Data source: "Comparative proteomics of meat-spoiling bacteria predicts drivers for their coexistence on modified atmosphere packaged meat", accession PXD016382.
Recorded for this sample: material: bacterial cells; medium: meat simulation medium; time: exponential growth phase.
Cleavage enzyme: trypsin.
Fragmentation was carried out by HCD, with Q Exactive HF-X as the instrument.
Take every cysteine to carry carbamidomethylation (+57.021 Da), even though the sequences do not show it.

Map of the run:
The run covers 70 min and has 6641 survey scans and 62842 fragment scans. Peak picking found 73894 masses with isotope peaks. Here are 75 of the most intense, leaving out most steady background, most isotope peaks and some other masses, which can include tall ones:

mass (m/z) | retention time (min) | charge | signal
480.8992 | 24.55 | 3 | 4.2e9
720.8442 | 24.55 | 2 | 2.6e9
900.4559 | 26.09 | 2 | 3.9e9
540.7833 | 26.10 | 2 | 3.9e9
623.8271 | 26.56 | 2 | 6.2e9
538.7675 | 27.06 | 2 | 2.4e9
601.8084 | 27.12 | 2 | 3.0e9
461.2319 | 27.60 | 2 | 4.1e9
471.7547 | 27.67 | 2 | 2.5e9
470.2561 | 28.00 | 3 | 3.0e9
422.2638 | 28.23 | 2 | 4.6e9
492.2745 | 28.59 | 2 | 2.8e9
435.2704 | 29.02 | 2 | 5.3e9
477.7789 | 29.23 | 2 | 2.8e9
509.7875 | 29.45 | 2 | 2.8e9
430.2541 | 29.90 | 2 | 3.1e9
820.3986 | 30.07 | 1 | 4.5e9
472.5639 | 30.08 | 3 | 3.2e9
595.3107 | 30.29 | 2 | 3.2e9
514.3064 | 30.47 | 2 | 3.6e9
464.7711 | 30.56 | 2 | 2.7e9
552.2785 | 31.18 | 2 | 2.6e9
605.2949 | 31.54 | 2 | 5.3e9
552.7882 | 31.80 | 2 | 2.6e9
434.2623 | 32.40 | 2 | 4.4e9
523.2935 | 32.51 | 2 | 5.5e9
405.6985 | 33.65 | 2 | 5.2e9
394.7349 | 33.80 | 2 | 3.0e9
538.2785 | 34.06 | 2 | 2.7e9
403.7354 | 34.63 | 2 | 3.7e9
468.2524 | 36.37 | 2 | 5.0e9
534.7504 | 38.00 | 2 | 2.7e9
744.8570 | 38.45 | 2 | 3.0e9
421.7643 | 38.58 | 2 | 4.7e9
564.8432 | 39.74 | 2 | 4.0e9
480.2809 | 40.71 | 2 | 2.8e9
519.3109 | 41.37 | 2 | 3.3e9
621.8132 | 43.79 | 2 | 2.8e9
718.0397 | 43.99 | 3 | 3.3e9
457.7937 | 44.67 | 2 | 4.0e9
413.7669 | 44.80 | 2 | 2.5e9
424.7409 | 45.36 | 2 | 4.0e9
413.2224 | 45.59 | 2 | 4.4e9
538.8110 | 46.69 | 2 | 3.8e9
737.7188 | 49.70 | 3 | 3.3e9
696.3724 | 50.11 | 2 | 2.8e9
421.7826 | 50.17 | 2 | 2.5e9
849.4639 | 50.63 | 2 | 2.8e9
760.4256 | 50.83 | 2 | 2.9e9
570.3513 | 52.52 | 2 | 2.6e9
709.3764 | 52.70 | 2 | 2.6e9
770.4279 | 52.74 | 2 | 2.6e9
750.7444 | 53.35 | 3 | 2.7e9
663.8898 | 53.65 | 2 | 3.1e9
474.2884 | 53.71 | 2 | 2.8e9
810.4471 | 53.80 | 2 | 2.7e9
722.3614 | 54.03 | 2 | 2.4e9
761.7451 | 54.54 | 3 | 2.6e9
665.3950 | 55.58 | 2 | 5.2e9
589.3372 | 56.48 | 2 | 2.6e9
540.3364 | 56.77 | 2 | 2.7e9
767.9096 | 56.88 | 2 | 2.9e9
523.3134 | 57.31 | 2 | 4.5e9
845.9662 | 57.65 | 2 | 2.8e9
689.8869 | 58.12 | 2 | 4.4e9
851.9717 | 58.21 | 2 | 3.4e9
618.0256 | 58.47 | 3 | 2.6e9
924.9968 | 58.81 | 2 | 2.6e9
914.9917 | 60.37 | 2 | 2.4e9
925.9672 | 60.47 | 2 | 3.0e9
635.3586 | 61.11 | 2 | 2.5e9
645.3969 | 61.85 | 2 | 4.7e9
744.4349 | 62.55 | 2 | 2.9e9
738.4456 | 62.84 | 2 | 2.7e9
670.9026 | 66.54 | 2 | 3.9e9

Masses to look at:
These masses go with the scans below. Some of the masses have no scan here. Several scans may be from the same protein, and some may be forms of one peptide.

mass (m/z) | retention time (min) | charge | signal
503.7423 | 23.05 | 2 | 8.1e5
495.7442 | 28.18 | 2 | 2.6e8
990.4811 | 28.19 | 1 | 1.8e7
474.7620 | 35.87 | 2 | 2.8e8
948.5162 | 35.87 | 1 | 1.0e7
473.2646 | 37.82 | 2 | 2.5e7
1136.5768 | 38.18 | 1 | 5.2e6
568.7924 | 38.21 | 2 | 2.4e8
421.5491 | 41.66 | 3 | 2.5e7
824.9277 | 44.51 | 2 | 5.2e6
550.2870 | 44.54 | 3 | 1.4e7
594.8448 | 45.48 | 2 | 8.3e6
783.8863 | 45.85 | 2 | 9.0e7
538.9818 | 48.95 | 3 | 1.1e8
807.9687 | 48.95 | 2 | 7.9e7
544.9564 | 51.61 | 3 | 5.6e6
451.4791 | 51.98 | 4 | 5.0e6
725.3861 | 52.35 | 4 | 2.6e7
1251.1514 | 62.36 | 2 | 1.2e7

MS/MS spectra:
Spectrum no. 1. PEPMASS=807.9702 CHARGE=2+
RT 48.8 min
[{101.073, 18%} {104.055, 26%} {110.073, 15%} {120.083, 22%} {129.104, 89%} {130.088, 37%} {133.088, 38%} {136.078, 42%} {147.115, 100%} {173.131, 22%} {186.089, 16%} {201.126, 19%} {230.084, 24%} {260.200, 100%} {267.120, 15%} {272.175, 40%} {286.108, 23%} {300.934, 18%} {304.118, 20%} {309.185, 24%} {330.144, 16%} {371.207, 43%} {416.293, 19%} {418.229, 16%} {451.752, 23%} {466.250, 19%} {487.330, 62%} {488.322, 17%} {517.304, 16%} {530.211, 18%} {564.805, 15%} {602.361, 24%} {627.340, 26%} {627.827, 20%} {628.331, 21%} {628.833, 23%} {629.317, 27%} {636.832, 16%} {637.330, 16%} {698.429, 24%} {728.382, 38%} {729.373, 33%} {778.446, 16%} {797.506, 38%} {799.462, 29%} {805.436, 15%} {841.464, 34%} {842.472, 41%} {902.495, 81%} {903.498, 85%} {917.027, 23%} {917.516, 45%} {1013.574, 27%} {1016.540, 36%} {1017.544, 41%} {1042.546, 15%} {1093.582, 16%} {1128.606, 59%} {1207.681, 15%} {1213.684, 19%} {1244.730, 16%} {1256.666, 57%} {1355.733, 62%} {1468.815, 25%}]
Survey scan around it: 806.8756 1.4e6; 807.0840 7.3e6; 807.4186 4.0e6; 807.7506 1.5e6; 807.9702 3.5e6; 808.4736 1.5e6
Interpretation: RVDTLLVTDDAGVLK (very strong, 99%)
Fragment assignments: 129.104 is y1-H2O | 130.088 is y1-NH3 | 147.115 is y1 | 260.200 is y2 | 371.207 is b3 | 416.293 is y4 | 487.330 is y5 | 564.805 is b10++ | 602.361 is y6 | 628.833 is b12++ | 698.429 is b6 | 797.506 is b7 | 1013.574 is b9 | 1128.606 is b10 | 1244.730 is y12 | 1256.666 is b12 | 1355.733 is b13 | 1468.815 is b14

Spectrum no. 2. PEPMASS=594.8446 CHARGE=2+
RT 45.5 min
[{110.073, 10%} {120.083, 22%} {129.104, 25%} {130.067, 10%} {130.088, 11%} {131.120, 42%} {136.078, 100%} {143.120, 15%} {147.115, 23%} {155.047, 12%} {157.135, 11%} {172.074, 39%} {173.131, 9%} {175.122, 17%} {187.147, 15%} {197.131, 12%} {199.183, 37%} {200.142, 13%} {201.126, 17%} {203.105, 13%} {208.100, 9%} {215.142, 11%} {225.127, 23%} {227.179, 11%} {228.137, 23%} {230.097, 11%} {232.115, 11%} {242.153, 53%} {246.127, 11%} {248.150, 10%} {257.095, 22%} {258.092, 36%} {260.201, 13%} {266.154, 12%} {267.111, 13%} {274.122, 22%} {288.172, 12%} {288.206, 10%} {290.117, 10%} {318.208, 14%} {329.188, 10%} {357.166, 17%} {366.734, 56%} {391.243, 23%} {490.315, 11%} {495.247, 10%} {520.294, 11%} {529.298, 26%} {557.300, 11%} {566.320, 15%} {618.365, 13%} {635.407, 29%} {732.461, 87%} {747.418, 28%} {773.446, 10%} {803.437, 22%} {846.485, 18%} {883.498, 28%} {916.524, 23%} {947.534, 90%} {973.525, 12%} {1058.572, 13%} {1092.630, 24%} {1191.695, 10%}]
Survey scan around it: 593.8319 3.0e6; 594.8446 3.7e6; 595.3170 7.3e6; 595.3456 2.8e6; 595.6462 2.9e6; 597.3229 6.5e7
Interpretation: IQTVEQVMLK (very strong, 99%)
Fragment assignments: 129.104 is y1-H2O | 130.088 is y1-NH3 | 147.115 is y1 | 225.127 is b2-NH3 | 242.153 is b2 | 260.201 is y2 | 329.188 is int QTV | 391.243 is y3 | 490.315 is y4 | 529.298 is y9-H2O++ | 618.365 is y5 | 747.418 is y6 | 846.485 is y7 | 947.534 is y8 | 1058.572 is y9-NH3

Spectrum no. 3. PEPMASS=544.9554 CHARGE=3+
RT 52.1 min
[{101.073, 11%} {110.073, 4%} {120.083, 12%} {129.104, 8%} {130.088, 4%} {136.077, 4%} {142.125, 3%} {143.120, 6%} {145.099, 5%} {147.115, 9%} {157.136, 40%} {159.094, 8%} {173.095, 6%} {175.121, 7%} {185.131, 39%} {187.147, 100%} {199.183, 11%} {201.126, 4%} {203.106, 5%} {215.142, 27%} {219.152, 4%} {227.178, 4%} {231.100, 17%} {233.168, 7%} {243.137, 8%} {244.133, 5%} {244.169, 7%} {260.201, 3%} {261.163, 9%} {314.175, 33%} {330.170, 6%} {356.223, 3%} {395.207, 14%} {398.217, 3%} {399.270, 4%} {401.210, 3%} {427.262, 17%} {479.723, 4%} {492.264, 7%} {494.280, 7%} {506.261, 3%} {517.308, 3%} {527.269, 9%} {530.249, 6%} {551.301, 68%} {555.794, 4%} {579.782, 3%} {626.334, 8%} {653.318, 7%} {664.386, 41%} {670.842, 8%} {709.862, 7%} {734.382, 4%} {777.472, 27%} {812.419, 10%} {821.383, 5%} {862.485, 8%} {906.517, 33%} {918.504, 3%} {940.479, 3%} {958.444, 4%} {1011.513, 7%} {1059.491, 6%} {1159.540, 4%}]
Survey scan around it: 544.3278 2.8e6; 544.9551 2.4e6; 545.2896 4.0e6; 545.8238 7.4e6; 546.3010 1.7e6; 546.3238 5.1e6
Interpretation: TIIFVTHDMDEALK (very strong, 99%)
Fragment assignments: 110.073 is imm H | 120.083 is imm F | 129.104 is y1-H2O | 130.088 is y1-NH3 | 147.115 is y1 | 187.147 is a2 | 215.142 is b2 | 260.201 is y2 | 479.723 is y8++ | 530.249 is y9++ | 579.782 is y10++ | 653.318 is y11++ | 709.862 is y12++ | 821.383 is y7 | 958.444 is y8 | 1059.491 is y9
Probable co-eluting peptide: ALELIGVGYR/2 at m/z 545.82, with 175.121 is y1 | 185.131 is b2 | 314.175 is b3 | 395.207 is y3 | 427.262 is b4 | 494.280 is y4 | 551.301 is y5 | 664.386 is y6 | 777.472 is y7 | 906.517 is y8

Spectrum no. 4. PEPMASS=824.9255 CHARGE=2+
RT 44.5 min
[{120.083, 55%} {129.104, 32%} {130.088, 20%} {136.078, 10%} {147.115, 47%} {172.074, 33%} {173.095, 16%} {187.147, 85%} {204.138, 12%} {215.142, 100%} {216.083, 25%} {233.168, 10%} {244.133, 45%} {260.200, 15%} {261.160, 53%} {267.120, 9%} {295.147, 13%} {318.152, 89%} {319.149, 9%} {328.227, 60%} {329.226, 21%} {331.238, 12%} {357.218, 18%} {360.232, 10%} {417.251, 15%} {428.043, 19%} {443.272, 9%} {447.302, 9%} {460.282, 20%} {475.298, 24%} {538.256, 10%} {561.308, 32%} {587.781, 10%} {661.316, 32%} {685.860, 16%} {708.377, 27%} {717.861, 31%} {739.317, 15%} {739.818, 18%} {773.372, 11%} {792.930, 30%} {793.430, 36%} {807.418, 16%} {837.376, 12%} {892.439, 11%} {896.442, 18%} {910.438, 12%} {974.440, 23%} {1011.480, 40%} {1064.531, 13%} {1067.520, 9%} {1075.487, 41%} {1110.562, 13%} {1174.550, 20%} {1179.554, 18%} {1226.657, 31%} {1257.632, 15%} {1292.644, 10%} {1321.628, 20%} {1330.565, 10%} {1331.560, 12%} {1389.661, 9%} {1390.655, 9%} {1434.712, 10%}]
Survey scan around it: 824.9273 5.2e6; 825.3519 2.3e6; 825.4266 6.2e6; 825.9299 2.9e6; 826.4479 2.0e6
Relative to scan 3, this peptide measures about 15.99 Da heavier. Shared peaks include scan 3's b2, y1 and y2. Moved by the same mass, divided by the ion's charge: scan 3's y7 to 837.376, y8 to 974.440, y9 to 1075.487, y10++ to 587.781, y11++ to 661.316.
Interpretation: TIIFVTHDM(ox)DEALK (very strong, 99%)
Fragment assignments: 120.083 is imm F | 129.104 is y1-H2O | 130.088 is y1-NH3 | 147.115 is y1 | 187.147 is a2 | 215.142 is b2 | 260.200 is y2 | 328.227 is b3 | 331.238 is y3 | 360.232 is int IFV | 447.302 is a4 | 460.282 is y4 | 475.298 is b4 | 587.781 is y10++ | 661.316 is y11++ | 685.860 is y12-CH4SO++ | 717.861 is y12++ | 773.372 is y7-CH4SO | 792.930 is prec-CH4SO++ | 793.430 is prec-CH4SO++ isotope | 837.376 is y7 | 910.438 is y8-CH4SO | 974.440 is y8 | 1075.487 is y9 | 1110.562 is y10-CH4SO | 1174.550 is y10 | 1257.632 is y11-CH4SO | 1321.628 is y11 | 1389.661 is b12 | 1390.655 is b12 isotope | 1434.712 is y12

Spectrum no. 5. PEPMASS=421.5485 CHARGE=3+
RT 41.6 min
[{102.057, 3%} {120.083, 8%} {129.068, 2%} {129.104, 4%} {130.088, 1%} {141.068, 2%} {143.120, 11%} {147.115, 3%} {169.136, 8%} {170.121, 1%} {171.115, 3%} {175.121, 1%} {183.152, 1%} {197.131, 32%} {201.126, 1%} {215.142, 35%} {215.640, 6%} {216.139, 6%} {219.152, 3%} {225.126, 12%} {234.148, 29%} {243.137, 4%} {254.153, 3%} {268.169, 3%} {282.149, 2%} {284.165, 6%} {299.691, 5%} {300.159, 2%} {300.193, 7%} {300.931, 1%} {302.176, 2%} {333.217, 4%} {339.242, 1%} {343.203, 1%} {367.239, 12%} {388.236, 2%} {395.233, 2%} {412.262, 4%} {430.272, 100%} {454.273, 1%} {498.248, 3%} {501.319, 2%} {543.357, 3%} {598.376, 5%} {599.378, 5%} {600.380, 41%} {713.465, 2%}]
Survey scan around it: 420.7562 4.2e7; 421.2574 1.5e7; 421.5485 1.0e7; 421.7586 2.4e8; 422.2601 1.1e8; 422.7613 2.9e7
Interpretation: FVEEFIGHER (weak, 60%); or other (weak, 40%)
Fragment assignments: 120.083 is imm F | 175.121 is y1 | 219.152 is a2 | 498.248 is y4

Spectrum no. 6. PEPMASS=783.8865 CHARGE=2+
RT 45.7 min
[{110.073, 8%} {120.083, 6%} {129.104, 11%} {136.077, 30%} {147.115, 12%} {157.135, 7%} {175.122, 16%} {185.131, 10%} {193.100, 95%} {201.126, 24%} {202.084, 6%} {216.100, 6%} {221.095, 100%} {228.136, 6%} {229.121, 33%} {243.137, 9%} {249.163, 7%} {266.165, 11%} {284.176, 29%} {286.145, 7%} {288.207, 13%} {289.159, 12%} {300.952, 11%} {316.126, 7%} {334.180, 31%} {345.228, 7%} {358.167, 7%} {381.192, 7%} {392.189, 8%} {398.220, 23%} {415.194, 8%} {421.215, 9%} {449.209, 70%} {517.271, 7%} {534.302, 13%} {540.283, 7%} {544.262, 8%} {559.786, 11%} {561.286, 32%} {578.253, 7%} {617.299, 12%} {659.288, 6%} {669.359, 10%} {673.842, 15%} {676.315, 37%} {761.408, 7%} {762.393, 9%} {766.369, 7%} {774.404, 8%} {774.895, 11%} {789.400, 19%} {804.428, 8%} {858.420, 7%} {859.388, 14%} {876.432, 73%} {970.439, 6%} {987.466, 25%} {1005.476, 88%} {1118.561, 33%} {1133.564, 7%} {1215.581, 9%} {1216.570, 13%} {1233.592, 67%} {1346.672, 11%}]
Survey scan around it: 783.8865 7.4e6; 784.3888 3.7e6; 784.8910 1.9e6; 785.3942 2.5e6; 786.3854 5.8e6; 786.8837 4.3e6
Interpretation: GYIDIESIDYNHK (very strong, 99%)
Fragment assignments: 110.073 is imm H | 129.104 is y1-H2O | 136.077 is imm Y | 147.115 is y1 | 193.100 is a2 | 201.126 is int SI | 221.095 is b2 | 229.121 is int ID | 243.137 is int IE | 266.165 is y2-H2O | 284.176 is y2 | 334.180 is b3 | 358.167 is int DIE | 381.192 is y3-NH3 | 392.189 is int YID | 398.220 is y3 | 421.215 is a4 | 449.209 is b4 | 544.262 is y4-NH3 | 559.786 is y9++ | 561.286 is y4 | 617.299 is y10++ | 659.288 is y5-NH3 | 673.842 is y11++ | 676.315 is y5 | 789.400 is y6 | 858.420 is y7-H2O | 876.432 is y7 | 987.466 is y8-H2O | 1005.476 is y8 | 1118.561 is y9 | 1215.581 is y10-H2O | 1216.570 is y10-NH3 | 1233.592 is y10 | 1346.672 is y11

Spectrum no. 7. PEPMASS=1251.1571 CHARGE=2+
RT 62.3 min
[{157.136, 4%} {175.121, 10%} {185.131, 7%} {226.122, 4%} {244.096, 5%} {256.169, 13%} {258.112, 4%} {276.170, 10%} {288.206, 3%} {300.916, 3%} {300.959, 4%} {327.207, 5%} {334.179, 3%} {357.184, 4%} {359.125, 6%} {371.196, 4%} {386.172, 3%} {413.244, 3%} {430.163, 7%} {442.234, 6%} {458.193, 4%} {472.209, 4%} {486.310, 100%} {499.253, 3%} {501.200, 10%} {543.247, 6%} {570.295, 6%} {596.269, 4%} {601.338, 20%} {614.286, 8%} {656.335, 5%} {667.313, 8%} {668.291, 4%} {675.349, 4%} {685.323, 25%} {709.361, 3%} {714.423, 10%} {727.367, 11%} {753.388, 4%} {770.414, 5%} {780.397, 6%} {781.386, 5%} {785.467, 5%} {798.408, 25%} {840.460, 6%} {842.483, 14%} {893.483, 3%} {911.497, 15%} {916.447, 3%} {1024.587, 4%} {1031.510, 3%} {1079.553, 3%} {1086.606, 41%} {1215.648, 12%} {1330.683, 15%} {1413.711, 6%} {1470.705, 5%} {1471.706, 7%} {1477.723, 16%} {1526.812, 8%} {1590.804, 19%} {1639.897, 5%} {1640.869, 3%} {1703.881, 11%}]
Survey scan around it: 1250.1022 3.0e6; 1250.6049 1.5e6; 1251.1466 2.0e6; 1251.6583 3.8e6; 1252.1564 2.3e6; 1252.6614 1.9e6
Interpretation: ALAADQDIILM(ox)DEPFGALDPITR (very strong, 99%)
Fragment assignments: 157.136 is a2 | 175.121 is y1 | 185.131 is b2 | 244.096 is int DQ | 256.169 is b3 | 258.112 is int AAD | 276.170 is y2 | 327.207 is b4 | 357.184 is int QDI | 359.125 is int DQD | 371.196 is int LAAD | 386.172 is int AADQ | 430.163 is int ADQD | 442.234 is b5 | 472.209 is int DQDI | 486.310 is y4 | 570.295 is b6 | 601.338 is y5 | 667.313 is b7-H2O | 668.291 is b7-NH3 | 685.323 is b7 | 714.423 is y6 | 770.414 is a8 | 780.397 is b8-H2O | 781.386 is b8-NH3 | 785.467 is y7 | 798.408 is b8 | 842.483 is y8 | 893.483 is b9-H2O | 911.497 is b9 | 1024.587 is b10 | 1086.606 is y10 | 1215.648 is y11 | 1330.683 is y12 | 1413.711 is y13-CH4SO | 1477.723 is y13 | 1526.812 is y14-CH4SO | 1590.804 is y14 | 1639.897 is y15-CH4SO | 1703.881 is y15

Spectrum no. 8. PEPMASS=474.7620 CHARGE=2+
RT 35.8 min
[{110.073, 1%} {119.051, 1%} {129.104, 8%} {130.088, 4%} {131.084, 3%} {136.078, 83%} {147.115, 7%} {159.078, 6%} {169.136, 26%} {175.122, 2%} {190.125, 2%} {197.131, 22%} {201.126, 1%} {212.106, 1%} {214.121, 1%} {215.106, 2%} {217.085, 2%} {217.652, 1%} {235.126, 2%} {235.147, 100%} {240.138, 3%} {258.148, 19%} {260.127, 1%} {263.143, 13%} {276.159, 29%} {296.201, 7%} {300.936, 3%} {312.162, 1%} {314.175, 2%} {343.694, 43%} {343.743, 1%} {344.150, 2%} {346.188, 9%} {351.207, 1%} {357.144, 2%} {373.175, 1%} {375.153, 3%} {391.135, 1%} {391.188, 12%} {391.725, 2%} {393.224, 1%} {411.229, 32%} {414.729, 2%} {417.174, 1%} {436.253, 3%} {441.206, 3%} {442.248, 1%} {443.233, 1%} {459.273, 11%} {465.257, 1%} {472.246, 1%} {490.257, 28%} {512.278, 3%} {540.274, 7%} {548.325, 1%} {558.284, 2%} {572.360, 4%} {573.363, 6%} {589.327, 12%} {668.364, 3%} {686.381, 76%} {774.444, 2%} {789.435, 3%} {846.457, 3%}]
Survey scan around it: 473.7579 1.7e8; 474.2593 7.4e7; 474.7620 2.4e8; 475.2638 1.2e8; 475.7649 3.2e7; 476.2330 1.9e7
Interpretation: YVPVVDEK (very strong, 99%)
Fragment assignments: 129.104 is y1-H2O | 130.088 is y1-NH3 | 136.078 is imm Y | 147.115 is y1 | 169.136 is int VP-CO | 197.131 is int VP | 215.106 is int VD | 235.147 is a2 | 258.148 is y2-H2O | 263.143 is b2 | 276.159 is y2 | 296.201 is int VPV | 314.175 is int VVD | 343.694 is y6++ | 344.150 is int VDE | 373.175 is y3-H2O | 391.188 is y3 | 411.229 is int PVVD | 472.246 is y4-H2O | 490.257 is y4 | 540.274 is int PVVDE | 589.327 is y5 | 668.364 is y6-H2O | 686.381 is y6

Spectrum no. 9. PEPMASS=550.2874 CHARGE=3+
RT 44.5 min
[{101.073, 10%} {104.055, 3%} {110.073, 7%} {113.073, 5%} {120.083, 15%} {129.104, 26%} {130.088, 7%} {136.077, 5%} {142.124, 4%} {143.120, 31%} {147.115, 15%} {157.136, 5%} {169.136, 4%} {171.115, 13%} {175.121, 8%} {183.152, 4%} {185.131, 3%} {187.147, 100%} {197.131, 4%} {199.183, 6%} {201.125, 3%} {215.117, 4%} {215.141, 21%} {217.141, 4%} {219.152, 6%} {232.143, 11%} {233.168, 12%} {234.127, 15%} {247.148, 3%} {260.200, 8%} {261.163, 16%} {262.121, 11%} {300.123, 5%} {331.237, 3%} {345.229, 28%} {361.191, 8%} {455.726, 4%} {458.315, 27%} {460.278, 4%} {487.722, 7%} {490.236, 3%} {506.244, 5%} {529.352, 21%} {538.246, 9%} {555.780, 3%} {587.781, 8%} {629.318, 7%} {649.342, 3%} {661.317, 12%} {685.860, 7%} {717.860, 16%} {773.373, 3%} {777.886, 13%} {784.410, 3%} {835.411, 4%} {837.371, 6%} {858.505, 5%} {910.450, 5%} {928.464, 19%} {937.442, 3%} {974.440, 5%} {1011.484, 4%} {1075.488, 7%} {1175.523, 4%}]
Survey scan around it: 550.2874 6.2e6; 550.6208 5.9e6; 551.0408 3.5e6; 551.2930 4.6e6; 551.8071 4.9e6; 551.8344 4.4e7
The same neutral mass as scan 4, at another charge and at about the same time. Shared peaks include that scan's y3, y4, y7, y8, y9, y10++, y11++ and y12++.
Interpretation: TIIFVTHDM(ox)DEALK (very strong, 99%)
Fragment assignments: 104.055 is imm M | 110.073 is imm H | 120.083 is imm F | 129.104 is y1-H2O | 130.088 is y1-NH3 | 147.115 is y1 | 187.147 is a2 | 197.131 is b2-H2O | 215.141 is b2 | 260.200 is y2 | 331.237 is y3 | 455.726 is y8-CH4SO++ | 460.278 is y4 | 487.722 is y8++ | 506.244 is y9-CH4SO++ | 538.246 is y9++ | 555.780 is y10-CH4SO++ | 587.781 is y10++ | 629.318 is y11-CH4SO++ | 661.317 is y11++ | 685.860 is y12-CH4SO++ | 717.860 is y12++ | 773.373 is y7-CH4SO | 837.371 is y7 | 974.440 is y8 | 1011.484 is y9-CH4SO | 1075.488 is y9
Probable co-eluting peptide: NFVEKPKPEDAPSDLAIIGR/4 at m/z 549.80, with 175.121 is y1 | 232.143 is y2 | 262.121 is b2 | 345.229 is y3 | 361.191 is b3 | 458.315 is y4 | 490.236 is b4 | 529.352 is y5

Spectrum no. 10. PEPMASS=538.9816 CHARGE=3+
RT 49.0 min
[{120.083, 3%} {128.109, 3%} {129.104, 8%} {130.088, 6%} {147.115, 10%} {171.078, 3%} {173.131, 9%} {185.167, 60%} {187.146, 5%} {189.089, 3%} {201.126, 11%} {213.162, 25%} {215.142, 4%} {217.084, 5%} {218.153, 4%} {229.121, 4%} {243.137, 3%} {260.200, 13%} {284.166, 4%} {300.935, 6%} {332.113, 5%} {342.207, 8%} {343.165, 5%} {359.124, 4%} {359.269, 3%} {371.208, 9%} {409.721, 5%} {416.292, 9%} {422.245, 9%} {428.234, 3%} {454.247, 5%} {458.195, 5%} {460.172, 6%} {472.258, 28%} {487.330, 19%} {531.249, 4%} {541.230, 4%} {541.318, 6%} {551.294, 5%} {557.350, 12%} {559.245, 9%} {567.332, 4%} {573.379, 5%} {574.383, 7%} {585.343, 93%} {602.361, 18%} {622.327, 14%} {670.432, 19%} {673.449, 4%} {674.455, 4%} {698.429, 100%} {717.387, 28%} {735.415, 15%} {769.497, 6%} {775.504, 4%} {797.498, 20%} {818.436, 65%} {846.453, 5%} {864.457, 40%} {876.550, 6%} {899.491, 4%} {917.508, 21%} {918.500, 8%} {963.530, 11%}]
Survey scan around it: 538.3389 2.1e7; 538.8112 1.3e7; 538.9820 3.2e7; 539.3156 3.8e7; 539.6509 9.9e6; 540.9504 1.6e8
Same neutral mass as scan 1, at another charge and at about the same time. The peaks in common include scan 1's b3, b6, b7, y1, y2, y4, y5 and y6.
Interpretation: RVDTLLVTDDAGVLK (very strong, 99%)
Fragment assignments: 129.104 is y1-H2O | 130.088 is y1-NH3 | 147.115 is y1 | 173.131 is int VT-CO | 187.146 is int TL-CO | 189.089 is int DT-CO | 201.126 is int VT | 215.142 is int TL | 217.084 is int DT | 260.200 is y2 | 284.166 is b5-H2O++ | 332.113 is int TDD | 343.165 is int DAGV | 359.124 is int DDAG | 359.269 is y3 | 371.208 is b3 | 409.721 is y8++ | 416.292 is y4 | 454.247 is b4-H2O | 472.258 is b4 | 487.330 is y5 | 557.350 is a5 | 567.332 is b5-H2O | 585.343 is b5 | 602.361 is y6 | 670.432 is a6 | 698.429 is b6 | 717.387 is y7 | 797.498 is b7 | 818.436 is y8 | 899.491 is y9-H2O | 917.508 is y9
Probable co-eluting peptide: IVELAEGFAK/2 at m/z 538.81, with 213.162 is b2 | 218.153 is y2 | 342.207 is b3 | 422.245 is y4 | 622.327 is y6 | 735.415 is y7 | 864.457 is y8 | 963.530 is y9

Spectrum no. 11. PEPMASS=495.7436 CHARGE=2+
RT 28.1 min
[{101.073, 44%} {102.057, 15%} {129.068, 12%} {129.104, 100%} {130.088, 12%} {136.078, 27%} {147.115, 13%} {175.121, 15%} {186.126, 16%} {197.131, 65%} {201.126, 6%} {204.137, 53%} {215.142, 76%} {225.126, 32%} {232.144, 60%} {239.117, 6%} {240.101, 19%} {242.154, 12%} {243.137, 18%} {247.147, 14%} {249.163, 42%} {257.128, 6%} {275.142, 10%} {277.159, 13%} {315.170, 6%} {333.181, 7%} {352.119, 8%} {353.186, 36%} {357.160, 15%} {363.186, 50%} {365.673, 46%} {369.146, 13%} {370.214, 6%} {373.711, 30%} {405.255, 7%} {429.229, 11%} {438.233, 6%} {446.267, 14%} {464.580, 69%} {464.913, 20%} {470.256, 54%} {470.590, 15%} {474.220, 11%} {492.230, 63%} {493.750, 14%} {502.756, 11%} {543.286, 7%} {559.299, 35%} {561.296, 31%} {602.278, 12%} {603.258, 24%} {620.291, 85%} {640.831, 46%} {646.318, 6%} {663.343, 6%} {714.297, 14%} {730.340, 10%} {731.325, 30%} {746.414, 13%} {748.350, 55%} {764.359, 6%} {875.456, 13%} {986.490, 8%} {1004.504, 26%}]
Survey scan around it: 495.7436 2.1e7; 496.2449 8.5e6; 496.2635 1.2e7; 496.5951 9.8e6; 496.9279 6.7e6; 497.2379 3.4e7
Interpretation: ELQQEMGR (very strong, 99%)
Fragment assignments: 101.073 is imm Q | 102.057 is a1 | 175.121 is y1 | 215.142 is a2 | 225.126 is b2-H2O | 232.144 is y2 | 243.137 is b2 | 353.186 is b3-H2O | 363.186 is y3 | 365.673 is y6-H2O++ | 370.214 is int LQQ | 474.220 is y4-H2O | 492.230 is y4 | 602.278 is y5-H2O | 603.258 is y5-NH3 | 620.291 is y5 | 730.340 is y6-H2O | 731.325 is y6-NH3 | 748.350 is y6

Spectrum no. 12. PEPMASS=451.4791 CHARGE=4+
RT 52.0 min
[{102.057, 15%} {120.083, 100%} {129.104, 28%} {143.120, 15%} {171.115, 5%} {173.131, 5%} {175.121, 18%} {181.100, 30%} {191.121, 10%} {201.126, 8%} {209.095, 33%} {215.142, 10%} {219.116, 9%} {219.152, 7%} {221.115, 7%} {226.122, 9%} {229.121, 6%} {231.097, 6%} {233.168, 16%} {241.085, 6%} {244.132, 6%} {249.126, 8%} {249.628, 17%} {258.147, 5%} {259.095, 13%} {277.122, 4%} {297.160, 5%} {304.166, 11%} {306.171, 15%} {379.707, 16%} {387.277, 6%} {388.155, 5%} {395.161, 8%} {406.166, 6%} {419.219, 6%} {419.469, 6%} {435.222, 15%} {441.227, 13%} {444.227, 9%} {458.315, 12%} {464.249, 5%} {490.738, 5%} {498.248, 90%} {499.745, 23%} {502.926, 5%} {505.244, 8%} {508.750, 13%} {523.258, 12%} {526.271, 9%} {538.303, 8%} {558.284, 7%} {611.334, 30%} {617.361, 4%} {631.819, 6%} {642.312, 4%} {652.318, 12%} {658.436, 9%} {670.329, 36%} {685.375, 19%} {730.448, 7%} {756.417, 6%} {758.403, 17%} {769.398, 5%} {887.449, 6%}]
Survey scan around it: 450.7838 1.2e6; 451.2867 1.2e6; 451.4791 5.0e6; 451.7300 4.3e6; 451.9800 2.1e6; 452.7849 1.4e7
Interpretation: EPADKFVEEFIGHER (very strong, 99%)
Fragment assignments: 102.057 is a1 | 120.083 is imm F | 143.120 is int IG-CO | 171.115 is int IG | 175.121 is y1 | 201.126 is int VE-CO | 209.095 is b2-H2O | 221.115 is y3++ | 229.121 is int VE | 241.085 is int EE-H2O | 244.132 is int DK | 249.126 is int EF-CO | 249.628 is y4++ | 259.095 is int EE | 277.122 is int EF | 304.166 is y2 | 306.171 is y5++ | 379.707 is y6++ | 388.155 is int EEF-H2O | 395.161 is b4-H2O | 406.166 is int EEF | 419.219 is y14++++ | 419.469 is y14++++ isotope | 435.222 is y7-H2O++ | 441.227 is y3 | 444.227 is y7++ | 464.249 is y11+++ | 498.248 is y4 | 499.745 is y8-H2O++ | 508.750 is y8++ | 523.258 is b5-H2O | 526.271 is y13+++ | 558.284 is y9++ | 611.334 is y5 | 631.819 is y10++ | 670.329 is b6-H2O | 758.403 is y6 | 769.398 is b7-H2O | 887.449 is y7

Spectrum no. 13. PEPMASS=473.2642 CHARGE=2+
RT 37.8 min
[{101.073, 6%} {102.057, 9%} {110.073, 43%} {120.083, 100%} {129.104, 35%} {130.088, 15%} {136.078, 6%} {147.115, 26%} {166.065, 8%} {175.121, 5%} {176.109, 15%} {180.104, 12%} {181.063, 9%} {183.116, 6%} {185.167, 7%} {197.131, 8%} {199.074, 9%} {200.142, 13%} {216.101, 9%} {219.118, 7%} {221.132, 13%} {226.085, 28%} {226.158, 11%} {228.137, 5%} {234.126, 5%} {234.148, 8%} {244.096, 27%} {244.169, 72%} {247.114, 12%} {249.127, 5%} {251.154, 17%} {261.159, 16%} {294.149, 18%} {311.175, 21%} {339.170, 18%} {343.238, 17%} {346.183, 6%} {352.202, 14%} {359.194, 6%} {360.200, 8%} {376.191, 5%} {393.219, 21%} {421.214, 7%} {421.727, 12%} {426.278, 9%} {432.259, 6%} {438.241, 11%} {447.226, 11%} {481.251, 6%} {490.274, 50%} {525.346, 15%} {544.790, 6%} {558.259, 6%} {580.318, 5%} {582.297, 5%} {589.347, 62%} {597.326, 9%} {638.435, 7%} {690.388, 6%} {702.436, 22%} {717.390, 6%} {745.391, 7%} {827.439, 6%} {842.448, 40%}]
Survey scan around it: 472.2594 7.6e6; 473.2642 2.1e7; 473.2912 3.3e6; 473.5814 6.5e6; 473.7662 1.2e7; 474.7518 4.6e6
Interpretation: ENIVM(ox)VPK (very strong, 99%)
Fragment assignments: 102.057 is a1 | 129.104 is y1-H2O | 130.088 is y1-NH3 | 147.115 is y1 | 216.101 is a2 | 226.085 is b2-H2O | 226.158 is y2-H2O | 244.096 is b2 | 244.169 is y2 | 339.170 is b3-H2O | 343.238 is y3 | 346.183 is int VM(ox)V | 360.200 is int IVM(ox) | 426.278 is y4-CH4SO | 438.241 is b4-H2O | 490.274 is y4 | 525.346 is y5-CH4SO | 589.347 is y5 | 638.435 is y6-CH4SO | 702.436 is y6

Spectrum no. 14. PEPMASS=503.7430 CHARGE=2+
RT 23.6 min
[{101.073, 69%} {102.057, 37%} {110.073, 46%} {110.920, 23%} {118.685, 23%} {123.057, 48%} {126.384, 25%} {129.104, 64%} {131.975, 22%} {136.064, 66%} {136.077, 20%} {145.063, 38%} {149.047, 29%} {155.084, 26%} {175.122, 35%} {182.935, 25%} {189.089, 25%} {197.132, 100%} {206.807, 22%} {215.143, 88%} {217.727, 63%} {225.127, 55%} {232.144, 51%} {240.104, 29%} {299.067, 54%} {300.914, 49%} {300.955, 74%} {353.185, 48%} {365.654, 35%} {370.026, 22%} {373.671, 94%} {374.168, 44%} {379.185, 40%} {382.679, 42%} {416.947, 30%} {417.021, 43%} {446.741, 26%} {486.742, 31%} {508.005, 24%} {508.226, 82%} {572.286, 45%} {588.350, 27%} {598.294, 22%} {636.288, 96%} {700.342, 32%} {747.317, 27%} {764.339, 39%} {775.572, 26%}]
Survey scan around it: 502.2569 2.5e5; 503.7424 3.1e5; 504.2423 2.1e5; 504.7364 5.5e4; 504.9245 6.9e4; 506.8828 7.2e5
Compared with scan 11, the neutral mass is about 16.00 Da heavier. The peaks in common include that scan's y1 and y2. Moved by the same mass: that scan's y3 to 379.185, y4 to 508.226, y5 to 636.288.
Interpretation: ELQQEM(ox)GR (very strong, 99%)
Fragment assignments: 101.073 is imm Q | 102.057 is a1 | 175.122 is y1 | 215.143 is a2 | 225.127 is b2-H2O | 232.144 is y2 | 353.185 is b3-H2O | 373.671 is y6-H2O++ | 374.168 is y6-NH3++ | 379.185 is y3 | 382.679 is y6++ | 508.226 is y4 | 572.286 is y5-CH4SO | 636.288 is y5 | 747.317 is y6-NH3

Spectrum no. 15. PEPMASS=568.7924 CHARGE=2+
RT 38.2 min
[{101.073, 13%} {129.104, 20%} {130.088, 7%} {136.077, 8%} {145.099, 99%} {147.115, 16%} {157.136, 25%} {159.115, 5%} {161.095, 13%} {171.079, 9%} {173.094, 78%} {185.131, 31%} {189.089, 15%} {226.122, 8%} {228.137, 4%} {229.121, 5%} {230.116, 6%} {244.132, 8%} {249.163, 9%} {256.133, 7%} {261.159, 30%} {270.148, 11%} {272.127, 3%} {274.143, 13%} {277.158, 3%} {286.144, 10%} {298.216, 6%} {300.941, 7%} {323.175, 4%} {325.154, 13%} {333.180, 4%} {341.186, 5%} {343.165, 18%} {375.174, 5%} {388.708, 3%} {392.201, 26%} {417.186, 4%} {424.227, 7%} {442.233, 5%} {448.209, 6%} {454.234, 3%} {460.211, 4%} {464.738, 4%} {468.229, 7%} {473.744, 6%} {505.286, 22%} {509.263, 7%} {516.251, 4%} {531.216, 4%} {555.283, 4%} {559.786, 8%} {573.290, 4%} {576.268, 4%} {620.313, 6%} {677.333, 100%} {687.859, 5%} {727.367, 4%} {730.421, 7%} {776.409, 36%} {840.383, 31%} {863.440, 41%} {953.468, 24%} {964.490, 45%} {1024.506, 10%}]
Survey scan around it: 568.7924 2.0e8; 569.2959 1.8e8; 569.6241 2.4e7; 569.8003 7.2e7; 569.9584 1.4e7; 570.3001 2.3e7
Interpretation: TATSVGDIMNK (very strong, 99%)
Fragment assignments: 129.104 is y1-H2O | 130.088 is y1-NH3 | 145.099 is a2 | 147.115 is y1 | 161.095 is int TS-CO | 171.079 is int TS-H2O | 173.094 is b2 | 189.089 is int TS | 229.121 is int DI | 244.132 is y2-NH3 | 256.133 is b3-H2O | 261.159 is y2 | 272.127 is int VGD | 274.143 is b3 | 286.144 is int GDI | 343.165 is b4-H2O | 375.174 is y3-NH3 | 388.708 is y7++ | 392.201 is y3 | 417.186 is int GDIM | 442.233 is b5-H2O | 473.744 is y9-H2O++ | 505.286 is y4 | 509.263 is y10-H2O++ | 559.786 is prec-H2O++ | 620.313 is y5 | 677.333 is y6 | 727.367 is b8-H2O | 776.409 is y7 | 863.440 is y8 | 964.490 is y9
Probable co-eluting peptide: LALYTQDADK/2 at m/z 569.30, with 185.131 is b2 | 298.216 is b3 | 333.180 is y3 | 448.209 is y4 | 576.268 is y5 | 840.383 is y7 | 953.468 is y8 | 1024.506 is y9

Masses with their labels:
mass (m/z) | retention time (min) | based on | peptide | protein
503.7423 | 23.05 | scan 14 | ELQQEM(ox)GR | Quaternary amine transport ATP-binding protein (A0AAW9JUZ1)
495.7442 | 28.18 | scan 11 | ELQQEMGR | Quaternary amine transport ATP-binding protein (A0AAW9JUZ1)
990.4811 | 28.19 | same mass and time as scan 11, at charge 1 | ELQQEMGR | Quaternary amine transport ATP-binding protein (A0AAW9JUZ1)
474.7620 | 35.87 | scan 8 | YVPVVDEK | Quaternary amine transport ATP-binding protein (A0AAW9JUZ1)
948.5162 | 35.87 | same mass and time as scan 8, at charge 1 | YVPVVDEK | Quaternary amine transport ATP-binding protein (A0AAW9JUZ1)
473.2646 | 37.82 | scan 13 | ENIVM(ox)VPK | Quaternary amine transport ATP-binding protein (A0AAW9JUZ1)
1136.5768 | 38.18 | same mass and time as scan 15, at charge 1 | TATSVGDIMNK | Quaternary amine transport ATP-binding protein (A0AAW9JUZ1)
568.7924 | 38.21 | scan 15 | TATSVGDIMNK | Quaternary amine transport ATP-binding protein (A0AAW9JUZ1)
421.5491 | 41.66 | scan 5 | FVEEFIGHER (uncertain) | Quaternary amine transport ATP-binding protein (A0AAW9JUZ1), if the peptide is right
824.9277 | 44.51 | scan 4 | TIIFVTHDM(ox)DEALK | Quaternary amine transport ATP-binding protein (A0AAW9JUZ1)
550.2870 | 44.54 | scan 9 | TIIFVTHDM(ox)DEALK | Quaternary amine transport ATP-binding protein (A0AAW9JUZ1)
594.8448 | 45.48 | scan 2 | IQTVEQVMLK | Quaternary amine transport ATP-binding protein (A0AAW9JUZ1)
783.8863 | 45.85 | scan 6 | GYIDIESIDYNHK | Quaternary amine transport ATP-binding protein (A0AAW9JUZ1)
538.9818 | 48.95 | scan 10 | RVDTLLVTDDAGVLK | Quaternary amine transport ATP-binding protein (A0AAW9JUZ1)
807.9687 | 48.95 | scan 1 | RVDTLLVTDDAGVLK | Quaternary amine transport ATP-binding protein (A0AAW9JUZ1)
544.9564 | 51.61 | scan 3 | TIIFVTHDMDEALK | Quaternary amine transport ATP-binding protein (A0AAW9JUZ1)
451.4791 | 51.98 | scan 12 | EPADKFVEEFIGHER | Quaternary amine transport ATP-binding protein (A0AAW9JUZ1)
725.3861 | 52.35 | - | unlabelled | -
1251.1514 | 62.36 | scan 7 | ALAADQDIILM(ox)DEPFGALDPITR | Quaternary amine transport ATP-binding protein (A0AAW9JUZ1)

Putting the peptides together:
- Scans 1, 2, 3, 4, 6, 7, 8, 9, 10, 11, 12, 13, 14 and 15: 10 peptides of Quaternary amine transport ATP-binding protein (RAK27_17090, A0AAW9JUZ1). These scans cover residues 95-102, 149-171, 180-201, 226-240, 248-257, 279-317 and 342-349 of its 395 residues. Scan 5 may belong here too.